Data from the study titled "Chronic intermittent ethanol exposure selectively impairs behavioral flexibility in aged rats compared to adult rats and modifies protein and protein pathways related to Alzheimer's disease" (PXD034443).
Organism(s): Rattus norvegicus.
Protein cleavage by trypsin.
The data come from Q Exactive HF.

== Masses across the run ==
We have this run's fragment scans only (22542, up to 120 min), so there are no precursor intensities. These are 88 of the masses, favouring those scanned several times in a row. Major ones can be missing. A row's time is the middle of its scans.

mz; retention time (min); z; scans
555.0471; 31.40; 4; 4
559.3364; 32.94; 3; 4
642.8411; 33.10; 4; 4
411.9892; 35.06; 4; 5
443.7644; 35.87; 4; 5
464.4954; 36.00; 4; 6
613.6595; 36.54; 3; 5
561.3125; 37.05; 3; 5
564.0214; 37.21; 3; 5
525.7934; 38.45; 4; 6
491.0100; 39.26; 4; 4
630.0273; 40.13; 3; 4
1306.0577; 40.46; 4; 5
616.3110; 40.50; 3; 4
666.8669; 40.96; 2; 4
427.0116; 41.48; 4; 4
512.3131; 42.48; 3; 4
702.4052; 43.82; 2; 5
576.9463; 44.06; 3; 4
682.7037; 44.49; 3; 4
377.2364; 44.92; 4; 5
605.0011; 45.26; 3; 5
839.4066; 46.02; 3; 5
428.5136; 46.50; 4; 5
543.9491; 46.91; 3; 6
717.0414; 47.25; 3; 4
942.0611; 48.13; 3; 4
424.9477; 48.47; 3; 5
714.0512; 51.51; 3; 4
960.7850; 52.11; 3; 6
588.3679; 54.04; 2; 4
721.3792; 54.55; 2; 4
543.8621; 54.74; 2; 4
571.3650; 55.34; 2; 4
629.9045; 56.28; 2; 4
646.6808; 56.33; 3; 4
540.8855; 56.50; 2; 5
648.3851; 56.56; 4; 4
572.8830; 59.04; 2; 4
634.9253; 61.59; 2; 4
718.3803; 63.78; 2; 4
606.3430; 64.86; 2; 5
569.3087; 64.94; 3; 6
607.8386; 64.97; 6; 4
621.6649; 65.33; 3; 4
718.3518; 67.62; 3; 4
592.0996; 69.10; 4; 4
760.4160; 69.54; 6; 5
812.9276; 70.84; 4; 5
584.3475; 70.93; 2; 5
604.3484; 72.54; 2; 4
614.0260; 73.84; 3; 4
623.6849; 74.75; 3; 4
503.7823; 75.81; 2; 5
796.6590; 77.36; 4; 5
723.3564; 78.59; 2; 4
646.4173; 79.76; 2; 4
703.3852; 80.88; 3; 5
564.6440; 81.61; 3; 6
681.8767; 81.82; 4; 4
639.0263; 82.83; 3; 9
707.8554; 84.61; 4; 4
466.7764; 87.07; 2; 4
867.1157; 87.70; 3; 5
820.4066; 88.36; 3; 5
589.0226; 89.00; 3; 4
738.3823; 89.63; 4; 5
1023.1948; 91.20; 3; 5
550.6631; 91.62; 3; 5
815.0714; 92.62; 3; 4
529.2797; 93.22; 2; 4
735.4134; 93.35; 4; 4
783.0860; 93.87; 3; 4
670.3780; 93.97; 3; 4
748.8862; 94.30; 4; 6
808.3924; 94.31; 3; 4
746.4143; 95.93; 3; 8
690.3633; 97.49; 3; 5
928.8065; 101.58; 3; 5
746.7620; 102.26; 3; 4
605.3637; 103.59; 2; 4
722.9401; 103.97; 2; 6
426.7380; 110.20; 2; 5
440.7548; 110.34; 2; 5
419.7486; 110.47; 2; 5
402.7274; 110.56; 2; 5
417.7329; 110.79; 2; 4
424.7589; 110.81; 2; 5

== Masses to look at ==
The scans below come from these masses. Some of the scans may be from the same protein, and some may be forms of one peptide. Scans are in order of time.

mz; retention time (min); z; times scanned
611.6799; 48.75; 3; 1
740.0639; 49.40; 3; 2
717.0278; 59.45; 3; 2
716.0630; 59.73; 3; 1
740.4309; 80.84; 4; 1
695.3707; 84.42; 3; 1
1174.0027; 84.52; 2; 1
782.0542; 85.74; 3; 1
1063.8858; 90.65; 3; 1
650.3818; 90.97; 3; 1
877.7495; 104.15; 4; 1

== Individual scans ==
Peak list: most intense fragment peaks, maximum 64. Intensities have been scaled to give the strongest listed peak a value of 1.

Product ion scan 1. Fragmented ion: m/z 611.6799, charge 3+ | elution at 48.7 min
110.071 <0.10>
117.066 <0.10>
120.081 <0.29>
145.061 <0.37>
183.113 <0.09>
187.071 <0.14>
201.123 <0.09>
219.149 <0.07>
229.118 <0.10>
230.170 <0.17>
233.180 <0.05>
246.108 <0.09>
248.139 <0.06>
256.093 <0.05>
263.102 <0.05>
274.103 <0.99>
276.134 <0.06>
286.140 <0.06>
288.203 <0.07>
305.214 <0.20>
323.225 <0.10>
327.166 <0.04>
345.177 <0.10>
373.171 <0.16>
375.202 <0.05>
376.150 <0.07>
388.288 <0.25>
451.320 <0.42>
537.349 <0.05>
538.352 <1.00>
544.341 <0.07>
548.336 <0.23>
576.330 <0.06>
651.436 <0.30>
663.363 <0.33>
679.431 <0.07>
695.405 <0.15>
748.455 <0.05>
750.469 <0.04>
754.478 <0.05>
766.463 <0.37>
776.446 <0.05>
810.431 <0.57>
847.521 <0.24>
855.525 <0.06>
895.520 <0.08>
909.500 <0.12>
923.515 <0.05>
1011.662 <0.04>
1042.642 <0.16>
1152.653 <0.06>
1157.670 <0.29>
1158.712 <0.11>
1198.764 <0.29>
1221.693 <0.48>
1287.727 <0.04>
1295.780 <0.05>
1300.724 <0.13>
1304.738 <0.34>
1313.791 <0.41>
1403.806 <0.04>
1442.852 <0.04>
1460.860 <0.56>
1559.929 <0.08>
Sequence: SGEVFDK(tmtpro)DLSK(tmtpro)
ID confidence: almost certain
Annotated peaks:
451.320 → y1
538.352 → y2
651.436 → y3
766.463 → y4
1198.764 → y5
1313.791 → y6
1460.860 → y7
1559.929 → y8
145.061 → b2
274.103 → b3
373.171 → b4
748.455 → y4-H2O
1295.780 → y6-H2O
1442.852 → y7-H2O
256.093 → b3-H2O
117.066 → a2
246.108 → a3
345.177 → a4
183.113 → internal LS-H2O
187.071 → internal GE
201.123 → internal LS
229.118 → internal EV
263.102 → internal FD
286.140 → internal GEV
548.336 → internal DK(tmtpro)
663.363 → internal DK(tmtpro)D
695.405 → internal FDK(tmtpro)
776.446 → internal DK(tmtpro)DL
810.431 → internal FDK(tmtpro)D
120.081 → immonium F
305.214 → whole tag

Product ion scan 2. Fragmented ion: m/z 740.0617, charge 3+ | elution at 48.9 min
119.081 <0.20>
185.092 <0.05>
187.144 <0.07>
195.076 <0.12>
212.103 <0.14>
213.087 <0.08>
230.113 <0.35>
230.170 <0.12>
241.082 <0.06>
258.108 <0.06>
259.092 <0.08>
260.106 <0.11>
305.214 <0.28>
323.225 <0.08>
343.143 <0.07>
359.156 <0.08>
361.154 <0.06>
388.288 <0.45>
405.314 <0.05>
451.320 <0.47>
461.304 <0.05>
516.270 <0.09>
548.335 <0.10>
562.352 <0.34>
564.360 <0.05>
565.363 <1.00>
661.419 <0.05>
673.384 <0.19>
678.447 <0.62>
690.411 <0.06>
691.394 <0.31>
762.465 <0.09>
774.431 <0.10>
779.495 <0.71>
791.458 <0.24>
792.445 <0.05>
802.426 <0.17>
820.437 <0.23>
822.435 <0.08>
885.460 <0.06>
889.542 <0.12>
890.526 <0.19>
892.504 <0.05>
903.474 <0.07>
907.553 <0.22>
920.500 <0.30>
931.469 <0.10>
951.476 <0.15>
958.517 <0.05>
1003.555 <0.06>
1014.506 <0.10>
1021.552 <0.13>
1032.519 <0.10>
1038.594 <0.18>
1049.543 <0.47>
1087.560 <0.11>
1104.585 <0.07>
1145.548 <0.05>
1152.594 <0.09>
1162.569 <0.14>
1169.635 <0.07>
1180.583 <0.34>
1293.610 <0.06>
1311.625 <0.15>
Sequence: TQEK(tmtpro)EEMMQTLNK(tmtpro)
ID confidence: almost certain
Annotated peaks:
451.320 → y1
565.363 → y2
678.447 → y3
779.495 → y4
907.553 → y5
1038.594 → y6
1169.635 → y7
230.113 → b2
359.156 → b3
791.458 → b4
920.500 → b5
1049.543 → b6
1180.583 → b7
1311.625 → b8
548.335 → y2-NH3
661.419 → y3-NH3
762.465 → y4-NH3
889.542 → y5-H2O
890.526 → y5-NH3
212.103 → b2-H2O
213.087 → b2-NH3
774.431 → b4-NH3
903.474 → b5-NH3
1032.519 → b6-NH3
516.270 → b6-H2O^2+
1162.569 → b7-H2O
1293.610 → b8-H2O
892.504 → a5
1021.552 → a6
1152.594 → a7
241.082 → internal EE-H2O
258.108 → internal QE
259.092 → internal EE
260.106 → internal MQ
343.143 → internal MQT-H2O
361.154 → internal MQT
562.352 → internal EK(tmtpro)
673.384 → internal EK(tmtpro)E-H2O
690.411 → internal QEK(tmtpro)
691.394 → internal EK(tmtpro)E
820.437 → internal EK(tmtpro)EE
822.435 → internal K(tmtpro)EEM
305.214 → whole tag

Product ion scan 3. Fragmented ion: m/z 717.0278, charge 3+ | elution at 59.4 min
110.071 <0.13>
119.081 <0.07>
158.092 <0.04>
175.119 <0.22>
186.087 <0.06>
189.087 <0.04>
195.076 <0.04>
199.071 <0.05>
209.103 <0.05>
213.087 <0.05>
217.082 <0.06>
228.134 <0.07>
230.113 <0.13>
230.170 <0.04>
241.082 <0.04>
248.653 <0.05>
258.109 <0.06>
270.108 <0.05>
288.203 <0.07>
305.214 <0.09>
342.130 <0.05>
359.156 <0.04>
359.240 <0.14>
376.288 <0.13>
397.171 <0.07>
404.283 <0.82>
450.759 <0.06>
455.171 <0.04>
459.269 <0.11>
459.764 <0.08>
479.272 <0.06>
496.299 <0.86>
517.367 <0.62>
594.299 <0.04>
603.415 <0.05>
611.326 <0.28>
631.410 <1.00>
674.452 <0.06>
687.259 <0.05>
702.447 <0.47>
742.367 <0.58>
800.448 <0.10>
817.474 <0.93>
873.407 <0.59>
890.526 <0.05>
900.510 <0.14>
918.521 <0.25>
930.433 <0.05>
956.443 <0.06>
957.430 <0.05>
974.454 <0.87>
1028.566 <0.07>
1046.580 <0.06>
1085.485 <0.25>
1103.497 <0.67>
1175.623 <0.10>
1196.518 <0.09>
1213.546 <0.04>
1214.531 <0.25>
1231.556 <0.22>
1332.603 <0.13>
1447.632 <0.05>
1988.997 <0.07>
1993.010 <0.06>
Sequence: (tmtpro)-VLNADTQETMMDHALR
ID confidence: almost certain
Annotated peaks:
175.119 → y1
288.203 → y2
359.240 → y3
496.299 → y4
248.653 → y4^2+
611.326 → y5
742.367 → y6
873.407 → y7
974.454 → y8
1103.497 → y9
1231.556 → y10
1332.603 → y11
1447.632 → y12
404.283 → b1
517.367 → b2
631.410 → b3
702.447 → b4
817.474 → b5
918.521 → b6
1046.580 → b7
1175.623 → b8
158.092 → y1-NH3
479.272 → y4-NH3
594.299 → y5-NH3
956.443 → y8-H2O
957.430 → y8-NH3
1085.485 → y9-H2O
1213.546 → y10-H2O
1214.531 → y10-NH3
800.448 → b5-NH3
900.510 → b6-H2O
1028.566 → b7-H2O
376.288 → a1
603.415 → a3
674.452 → a4
890.526 → a6
186.087 → internal NA
189.087 → internal DT-CO
199.071 → internal DT-H2O
209.103 → internal HA
217.082 → internal DT
228.134 → internal LN
230.113 → internal TQ
258.109 → internal QE
359.156 → internal TQE
455.171 → internal MDHA
110.071 → immonium H
305.214 → whole tag

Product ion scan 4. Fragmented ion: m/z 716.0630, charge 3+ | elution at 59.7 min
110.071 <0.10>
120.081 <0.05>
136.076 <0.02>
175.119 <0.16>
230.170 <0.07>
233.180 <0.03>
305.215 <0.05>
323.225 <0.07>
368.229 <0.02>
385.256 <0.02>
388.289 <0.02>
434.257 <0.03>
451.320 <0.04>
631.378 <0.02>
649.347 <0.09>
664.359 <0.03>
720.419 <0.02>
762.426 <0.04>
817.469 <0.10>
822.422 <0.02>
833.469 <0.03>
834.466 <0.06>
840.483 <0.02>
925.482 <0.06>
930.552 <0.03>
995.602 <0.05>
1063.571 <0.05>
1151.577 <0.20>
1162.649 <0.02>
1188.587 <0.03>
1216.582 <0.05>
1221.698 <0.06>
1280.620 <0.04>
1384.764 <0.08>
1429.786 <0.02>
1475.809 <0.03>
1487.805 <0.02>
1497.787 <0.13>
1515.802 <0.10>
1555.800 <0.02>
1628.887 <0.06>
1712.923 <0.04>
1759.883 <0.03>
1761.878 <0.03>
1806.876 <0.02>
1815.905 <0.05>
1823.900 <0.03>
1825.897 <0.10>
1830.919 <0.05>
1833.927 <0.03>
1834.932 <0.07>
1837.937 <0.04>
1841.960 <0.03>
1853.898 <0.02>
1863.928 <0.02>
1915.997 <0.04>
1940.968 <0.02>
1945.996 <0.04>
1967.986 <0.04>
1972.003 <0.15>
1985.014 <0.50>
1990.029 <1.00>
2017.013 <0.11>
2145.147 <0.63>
Sequence: (tmtpro)-EK(tmtpro)EPEYMLLTER
ID confidence: almost certain
Annotated peaks:
175.119 → y1
631.378 → y5
762.426 → y6
925.482 → y7
1151.577 → y9
1280.620 → y10
1712.923 → y11
434.257 → b1
995.602 → b3
1221.698 → b5
1384.764 → b6
1515.802 → b7
1628.887 → b8
1497.787 → b7-H2O
1487.805 → a7
136.076 → immonium Y
305.215 → whole tag

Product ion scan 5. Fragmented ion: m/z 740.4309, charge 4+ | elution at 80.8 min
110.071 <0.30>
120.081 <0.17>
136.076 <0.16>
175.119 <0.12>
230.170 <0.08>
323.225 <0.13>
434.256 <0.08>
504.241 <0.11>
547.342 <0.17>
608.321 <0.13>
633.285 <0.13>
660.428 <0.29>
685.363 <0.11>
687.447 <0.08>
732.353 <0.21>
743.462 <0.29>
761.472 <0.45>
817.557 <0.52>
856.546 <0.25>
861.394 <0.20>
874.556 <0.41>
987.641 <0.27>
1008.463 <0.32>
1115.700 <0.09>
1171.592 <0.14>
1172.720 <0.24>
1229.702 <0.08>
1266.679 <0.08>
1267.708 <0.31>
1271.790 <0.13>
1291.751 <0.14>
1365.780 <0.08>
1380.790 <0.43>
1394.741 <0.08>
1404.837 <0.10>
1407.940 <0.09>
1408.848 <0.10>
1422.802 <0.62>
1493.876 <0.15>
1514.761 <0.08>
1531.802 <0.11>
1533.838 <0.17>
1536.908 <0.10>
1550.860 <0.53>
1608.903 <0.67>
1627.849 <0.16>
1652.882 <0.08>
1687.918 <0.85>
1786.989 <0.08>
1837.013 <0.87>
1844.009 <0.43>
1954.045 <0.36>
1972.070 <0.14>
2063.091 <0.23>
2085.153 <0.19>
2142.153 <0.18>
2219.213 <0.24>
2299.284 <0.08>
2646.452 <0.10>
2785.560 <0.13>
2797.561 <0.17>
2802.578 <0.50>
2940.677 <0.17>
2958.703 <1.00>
Sequence: (tmtpro)-EILTLLQGVHQGTGFQDIPK(tmtpro)R
ID confidence: almost certain
Annotated peaks:
175.119 → y1
817.557 → y4
1365.780 → y9
1422.802 → y10
1550.860 → y11
1687.918 → y12
1786.989 → y13
1844.009 → y14
1972.070 → y15
2085.153 → y16
2299.284 → y18
434.256 → b1
547.342 → b2
660.428 → b3
761.472 → b4
874.556 → b5
987.641 → b6
1115.700 → b7
1172.720 → b8
1271.790 → b9
1408.848 → b10
1536.908 → b11
2142.153 → b17
687.447 → y3-NH3
1533.838 → y11-NH3
1954.045 → y15-H2O
743.462 → b4-H2O
856.546 → b5-H2O
2958.703 → precursor
504.241 → internal FQDI
110.071 → immonium H
120.081 → immonium F

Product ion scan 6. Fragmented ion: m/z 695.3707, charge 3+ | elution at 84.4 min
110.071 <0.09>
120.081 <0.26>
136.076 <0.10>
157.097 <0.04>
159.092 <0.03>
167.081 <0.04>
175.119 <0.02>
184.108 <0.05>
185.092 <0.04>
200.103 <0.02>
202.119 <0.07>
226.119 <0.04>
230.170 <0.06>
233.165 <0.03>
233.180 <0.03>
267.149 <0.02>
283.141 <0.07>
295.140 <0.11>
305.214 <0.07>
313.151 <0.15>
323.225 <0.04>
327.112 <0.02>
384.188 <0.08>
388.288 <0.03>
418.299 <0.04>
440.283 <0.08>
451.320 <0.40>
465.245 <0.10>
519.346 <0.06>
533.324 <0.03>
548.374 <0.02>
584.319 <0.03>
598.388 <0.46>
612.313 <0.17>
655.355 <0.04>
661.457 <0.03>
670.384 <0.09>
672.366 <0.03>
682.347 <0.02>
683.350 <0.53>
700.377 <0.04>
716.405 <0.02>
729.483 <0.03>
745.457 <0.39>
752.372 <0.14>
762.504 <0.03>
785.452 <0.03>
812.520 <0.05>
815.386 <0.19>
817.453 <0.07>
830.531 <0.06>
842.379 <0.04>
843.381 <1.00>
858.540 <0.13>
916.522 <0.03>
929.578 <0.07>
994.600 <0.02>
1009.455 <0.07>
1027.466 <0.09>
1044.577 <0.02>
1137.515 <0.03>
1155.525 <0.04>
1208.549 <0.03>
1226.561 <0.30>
Sequence: (tmtpro)-C(cam)FAC(cam)PSQALFFK(tmtpro)
ID confidence: almost certain
Annotated peaks:
451.320 → y1
598.388 → y2
745.457 → y3
858.540 → y4
929.578 → y5
465.245 → b1
612.313 → b2
683.350 → b3
843.381 → b4
1027.466 → b6
1155.525 → b7
1226.561 → b8
1009.455 → b6-H2O
1137.515 → b7-H2O
1208.549 → b8-H2O
584.319 → a2
655.355 → a3
815.386 → a4
157.097 → internal PS-CO
167.081 → internal PS-H2O
185.092 → internal PS
200.103 → internal QA
295.140 → internal PSQ-H2O
313.151 → internal PSQ
384.188 → internal PSQA
120.081 → immonium F
305.214 → whole tag

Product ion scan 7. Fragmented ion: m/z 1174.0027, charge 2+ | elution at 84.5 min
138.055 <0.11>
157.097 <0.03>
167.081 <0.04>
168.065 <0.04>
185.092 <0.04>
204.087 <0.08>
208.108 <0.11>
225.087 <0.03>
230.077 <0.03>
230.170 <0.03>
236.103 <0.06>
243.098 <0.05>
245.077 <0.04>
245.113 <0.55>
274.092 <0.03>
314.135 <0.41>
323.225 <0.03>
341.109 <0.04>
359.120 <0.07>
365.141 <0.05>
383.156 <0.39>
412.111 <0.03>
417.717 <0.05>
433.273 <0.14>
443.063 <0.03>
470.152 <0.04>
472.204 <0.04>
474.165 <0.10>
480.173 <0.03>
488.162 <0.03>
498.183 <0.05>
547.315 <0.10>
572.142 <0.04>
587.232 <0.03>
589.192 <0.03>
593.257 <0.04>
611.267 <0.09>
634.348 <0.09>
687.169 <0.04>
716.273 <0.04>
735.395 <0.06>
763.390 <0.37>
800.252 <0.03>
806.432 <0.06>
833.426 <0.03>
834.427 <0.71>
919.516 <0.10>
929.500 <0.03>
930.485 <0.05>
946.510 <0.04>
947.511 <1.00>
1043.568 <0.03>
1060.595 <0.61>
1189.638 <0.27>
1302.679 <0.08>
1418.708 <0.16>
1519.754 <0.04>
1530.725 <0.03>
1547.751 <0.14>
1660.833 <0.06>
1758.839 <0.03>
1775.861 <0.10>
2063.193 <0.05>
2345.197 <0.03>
Sequence: (tmtpro)-QNSEALIENDELDC(cam)S(ph)PE
ID confidence: almost certain
Annotated peaks:
245.113 → y2
412.111 → y3
572.142 → y4
687.169 → y5
800.252 → y6
433.273 → b1
547.315 → b2
634.348 → b3
763.390 → b4
834.427 → b5
947.511 → b6
1060.595 → b7
1189.638 → b8
1418.708 → b10
1547.751 → b11
1660.833 → b12
1775.861 → b13
314.135 → y3-H3PO4
474.165 → y4-H3PO4
589.192 → y5-H3PO4
929.500 → b6-H2O
930.485 → b6-NH3
1043.568 → b7-NH3
1530.725 → b11-NH3
1758.839 → b13-NH3
735.395 → a4
806.432 → a5
919.516 → a6
1519.754 → a11
230.077 → internal ND
245.077 → internal DE
341.109 → internal END-H2O
359.120 → internal END
443.063 → internal DC(cam)S(ph)
472.204 → internal IEND
488.162 → internal ENDE

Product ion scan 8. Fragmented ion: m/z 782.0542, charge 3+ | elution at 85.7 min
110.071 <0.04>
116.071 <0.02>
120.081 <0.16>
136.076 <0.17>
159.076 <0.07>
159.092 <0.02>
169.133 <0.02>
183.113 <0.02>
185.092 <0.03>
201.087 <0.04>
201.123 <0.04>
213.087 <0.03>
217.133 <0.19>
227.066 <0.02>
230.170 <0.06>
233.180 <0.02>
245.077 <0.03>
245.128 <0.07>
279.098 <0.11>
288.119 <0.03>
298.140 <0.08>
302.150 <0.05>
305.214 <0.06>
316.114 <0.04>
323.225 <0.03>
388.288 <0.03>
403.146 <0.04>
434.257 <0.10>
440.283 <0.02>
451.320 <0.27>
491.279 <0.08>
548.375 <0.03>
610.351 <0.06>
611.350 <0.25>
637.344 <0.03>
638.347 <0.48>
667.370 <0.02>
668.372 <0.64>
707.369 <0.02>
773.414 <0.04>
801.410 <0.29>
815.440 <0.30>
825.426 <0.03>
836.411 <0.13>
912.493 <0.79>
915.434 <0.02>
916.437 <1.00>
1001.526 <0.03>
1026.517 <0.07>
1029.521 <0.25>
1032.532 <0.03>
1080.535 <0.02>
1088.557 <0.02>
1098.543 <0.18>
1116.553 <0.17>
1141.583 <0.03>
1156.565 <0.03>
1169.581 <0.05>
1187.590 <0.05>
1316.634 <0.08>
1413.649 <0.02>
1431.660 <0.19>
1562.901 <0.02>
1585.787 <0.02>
Sequence: (tmtpro)-EGFYDLSAEDPFGC(cam)K(tmtpro) via the M+1 peak
ID confidence: almost certain
Annotated peaks:
451.320 → y1
611.350 → y2
668.372 → y3
815.440 → y4
912.493 → y5
1156.565 → y7
434.257 → b1
491.279 → b2
638.347 → b3
801.410 → b4
916.437 → b5
1029.521 → b6
1116.553 → b7
1187.590 → b8
1316.634 → b9
1431.660 → b10
1098.543 → b7-H2O
1169.581 → b8-H2O
1413.649 → b10-H2O
610.351 → a3
773.414 → a4
1001.526 → a6
1088.557 → a7
159.076 → internal SA
183.113 → internal LS-H2O
185.092 → internal DP-CO
201.087 → internal AE
201.123 → internal LS
213.087 → internal DP
217.133 → internal PF-CO
227.066 → internal ED-H2O
245.077 → internal ED
245.128 → internal PF
279.098 → internal YD
288.119 → internal SAE
302.150 → internal PFG
316.114 → internal AED
403.146 → internal SAED
120.081 → immonium F
136.076 → immonium Y
305.214 → whole tag

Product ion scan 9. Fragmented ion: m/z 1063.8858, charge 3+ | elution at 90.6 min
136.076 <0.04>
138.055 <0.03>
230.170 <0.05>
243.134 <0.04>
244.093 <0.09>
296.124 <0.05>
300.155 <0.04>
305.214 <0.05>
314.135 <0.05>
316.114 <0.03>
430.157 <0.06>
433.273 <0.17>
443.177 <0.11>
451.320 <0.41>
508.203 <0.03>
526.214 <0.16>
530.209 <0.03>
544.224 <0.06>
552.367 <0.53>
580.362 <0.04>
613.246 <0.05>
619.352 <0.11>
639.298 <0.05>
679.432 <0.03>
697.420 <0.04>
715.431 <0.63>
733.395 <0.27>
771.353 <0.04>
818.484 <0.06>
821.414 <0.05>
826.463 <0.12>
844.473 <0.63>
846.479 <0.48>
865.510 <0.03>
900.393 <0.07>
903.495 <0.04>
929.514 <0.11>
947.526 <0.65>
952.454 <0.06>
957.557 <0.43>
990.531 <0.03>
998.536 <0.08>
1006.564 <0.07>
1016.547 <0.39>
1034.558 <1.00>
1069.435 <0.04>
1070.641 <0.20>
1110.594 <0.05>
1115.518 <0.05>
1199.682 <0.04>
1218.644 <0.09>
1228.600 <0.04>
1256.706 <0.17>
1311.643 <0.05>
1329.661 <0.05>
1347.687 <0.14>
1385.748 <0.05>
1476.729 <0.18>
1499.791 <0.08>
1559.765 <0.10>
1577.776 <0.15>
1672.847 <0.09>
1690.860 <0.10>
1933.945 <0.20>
Sequence: (tmtpro)-QWNLTSPSEETLNEGELLEYTK(tmtpro)
ID confidence: almost certain
Annotated peaks:
451.320 → y1
552.367 → y2
715.431 → y3
844.473 → y4
957.557 → y5
1070.641 → y6
1199.682 → y7
1256.706 → y8
1385.748 → y9
1499.791 → y10
433.273 → b1
619.352 → b2
733.395 → b3
846.479 → b4
947.526 → b5
1034.558 → b6
1218.644 → b8
1347.687 → b9
1476.729 → b10
1577.776 → b11
1690.860 → b12
1933.945 → b14
697.420 → y3-H2O
826.463 → y4-H2O
929.514 → b5-H2O
1016.547 → b6-H2O
1559.765 → b11-H2O
1672.847 → b12-H2O
818.484 → a4
1006.564 → a6
243.134 → internal EL
244.093 → internal NE
296.124 → internal PSE-H2O
300.155 → internal GEL
314.135 → internal PSE
316.114 → internal EGE
430.157 → internal NEGE
443.177 → internal PSEE
544.224 → internal PSEET
136.076 → immonium Y
305.214 → whole tag

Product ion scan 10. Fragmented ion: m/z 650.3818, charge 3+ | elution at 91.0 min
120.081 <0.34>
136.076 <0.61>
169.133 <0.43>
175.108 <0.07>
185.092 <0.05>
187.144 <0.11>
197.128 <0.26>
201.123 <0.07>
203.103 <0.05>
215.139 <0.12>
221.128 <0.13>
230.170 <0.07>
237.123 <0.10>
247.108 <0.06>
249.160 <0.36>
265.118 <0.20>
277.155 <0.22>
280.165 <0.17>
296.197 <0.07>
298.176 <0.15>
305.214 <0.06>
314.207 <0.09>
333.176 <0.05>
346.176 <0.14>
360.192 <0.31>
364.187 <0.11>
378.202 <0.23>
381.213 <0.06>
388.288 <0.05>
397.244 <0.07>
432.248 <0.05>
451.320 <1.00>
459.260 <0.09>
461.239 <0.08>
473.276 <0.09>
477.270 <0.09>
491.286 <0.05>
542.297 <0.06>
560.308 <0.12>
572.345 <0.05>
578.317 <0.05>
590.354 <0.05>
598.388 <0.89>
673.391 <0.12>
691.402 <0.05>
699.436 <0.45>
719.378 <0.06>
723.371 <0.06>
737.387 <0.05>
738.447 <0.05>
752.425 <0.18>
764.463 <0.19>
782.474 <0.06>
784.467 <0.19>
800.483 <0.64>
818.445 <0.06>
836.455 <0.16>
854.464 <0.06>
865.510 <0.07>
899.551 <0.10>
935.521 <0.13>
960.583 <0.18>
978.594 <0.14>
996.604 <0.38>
Sequence: LYTLVTYVPVTTFK(tmtpro)
ID confidence: almost certain
Annotated peaks:
451.320 → y1
598.388 → y2
699.436 → y3
800.483 → y4
899.551 → y5
996.604 → y6
277.155 → b2
378.202 → b3
491.286 → b4
590.354 → b5
691.402 → b6
854.464 → b7
782.474 → y4-H2O
978.594 → y6-H2O
360.192 → b3-H2O
473.276 → b4-H2O
572.345 → b5-H2O
673.391 → b6-H2O
836.455 → b7-H2O
935.521 → b8-H2O
249.160 → a2
169.133 → internal VP-CO
175.108 → internal TT-CO
185.092 → internal TT-H2O
187.144 → internal TL-CO
197.128 → internal VP
201.123 → internal VT
203.103 → internal TT
215.139 → internal TL
237.123 → internal YT-CO
247.108 → internal YT-H2O
265.118 → internal YT
280.165 → internal PVT-H2O
296.197 → internal VPV
298.176 → internal PVT
314.207 → internal TLV
346.176 → internal VTY-H2O
364.187 → internal VTY
397.244 → internal VPVT
459.260 → internal YVPV
461.239 → internal TYVP
477.270 → internal YTLV
120.081 → immonium F
136.076 → immonium Y
305.214 → whole tag

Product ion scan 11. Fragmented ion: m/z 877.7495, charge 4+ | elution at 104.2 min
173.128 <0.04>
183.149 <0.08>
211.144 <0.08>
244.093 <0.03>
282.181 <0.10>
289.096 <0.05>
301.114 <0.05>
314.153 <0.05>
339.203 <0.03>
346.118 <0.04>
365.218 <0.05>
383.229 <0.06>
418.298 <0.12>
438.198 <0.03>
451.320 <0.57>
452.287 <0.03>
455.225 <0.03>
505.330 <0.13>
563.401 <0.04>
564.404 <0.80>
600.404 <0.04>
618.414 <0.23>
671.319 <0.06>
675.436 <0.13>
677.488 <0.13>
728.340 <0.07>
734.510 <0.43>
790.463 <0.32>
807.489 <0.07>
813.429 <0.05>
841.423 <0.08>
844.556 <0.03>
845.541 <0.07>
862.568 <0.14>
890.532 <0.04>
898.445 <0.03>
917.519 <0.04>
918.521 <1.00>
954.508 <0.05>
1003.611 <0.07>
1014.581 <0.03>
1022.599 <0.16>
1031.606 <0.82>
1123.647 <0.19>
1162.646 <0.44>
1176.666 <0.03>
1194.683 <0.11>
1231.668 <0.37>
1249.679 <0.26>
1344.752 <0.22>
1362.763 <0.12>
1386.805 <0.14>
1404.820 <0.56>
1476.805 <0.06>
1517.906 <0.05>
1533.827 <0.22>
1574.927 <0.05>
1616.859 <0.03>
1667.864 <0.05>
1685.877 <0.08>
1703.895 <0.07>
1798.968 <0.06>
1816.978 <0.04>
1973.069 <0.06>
Sequence: (tmtpro)-LSIGDQIMSINGTSLVGLPLATC(cam)QGIIK(tmtpro)
ID confidence: almost certain
Annotated peaks:
451.320 → y1
564.404 → y2
677.488 → y3
734.510 → y4
862.568 → y5
1022.599 → y6
1123.647 → y7
1194.683 → y8
1404.820 → y10
1517.906 → y11
1574.927 → y12
418.298 → b1
505.330 → b2
618.414 → b3
675.436 → b4
790.463 → b5
918.521 → b6
1031.606 → b7
1162.646 → b8
1249.679 → b9
1362.763 → b10
1476.805 → b11
1533.827 → b12
845.541 → y5-NH3
1176.666 → y8-H2O
1386.805 → y10-H2O
600.404 → b3-H2O
1014.581 → b7-NH3
1231.668 → b9-H2O
1344.752 → b10-H2O
1616.859 → b13-H2O
1703.895 → b14-H2O
1816.978 → b15-H2O
1973.069 → b17-H2O
890.532 → a6
1003.611 → a7
183.149 → internal LP-CO
211.144 → internal LP
244.093 → internal DQ
282.181 → internal PLA
289.096 → internal C(cam)Q
301.114 → internal GDQ
346.118 → internal C(cam)QG
383.229 → internal PLAT
671.319 → internal PLATC(cam)Q

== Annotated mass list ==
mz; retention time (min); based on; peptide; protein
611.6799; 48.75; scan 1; SGEVFDK(tmtpro)DLSK(tmtpro); Daam1
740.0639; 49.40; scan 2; TQEK(tmtpro)EEMMQTLNK(tmtpro); Daam1
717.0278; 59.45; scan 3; (tmtpro)-VLNADTQETMMDHALR; Apba2
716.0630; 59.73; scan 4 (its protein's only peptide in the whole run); (tmtpro)-EK(tmtpro)EPEYMLLTER; Stau1 (rests on one peptide)
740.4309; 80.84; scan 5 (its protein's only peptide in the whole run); (tmtpro)-EILTLLQGVHQGTGFQDIPK(tmtpro)R; Tsn (rests on one peptide)
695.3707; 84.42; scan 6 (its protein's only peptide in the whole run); (tmtpro)-C(cam)FAC(cam)PSQALFFK(tmtpro); Kcna4 (rests on one peptide)
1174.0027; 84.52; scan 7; (tmtpro)-QNSEALIENDELDC(cam)S(ph)PE; Slc7a14
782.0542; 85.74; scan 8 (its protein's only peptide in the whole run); (tmtpro)-EGFYDLSAEDPFGC(cam)K(tmtpro) via the M+1 peak; Lamb1 (rests on one peptide)
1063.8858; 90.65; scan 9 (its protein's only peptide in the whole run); (tmtpro)-QWNLTSPSEETLNEGELLEYTK(tmtpro); Camsap2 (rests on one peptide)
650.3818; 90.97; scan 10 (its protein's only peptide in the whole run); LYTLVTYVPVTTFK(tmtpro); Rpl31 (rests on one peptide)
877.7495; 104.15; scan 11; (tmtpro)-LSIGDQIMSINGTSLVGLPLATC(cam)QGIIK(tmtpro); Apba2

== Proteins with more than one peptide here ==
- Scans 1 and 2: 2 peptides of Disheveled-associated activator of morphogenesis 1 (Daam1, A0A8I6GM04). These scans cover residues 477-489 and 1042-1052 of its 1078 residues.
- Scans 3 and 11: 2 peptides of Amyloid-beta A4 precursor protein-binding family A member 2 (Apba2, O35431). These scans cover residues 441-456 and 613-640 of its 750 residues.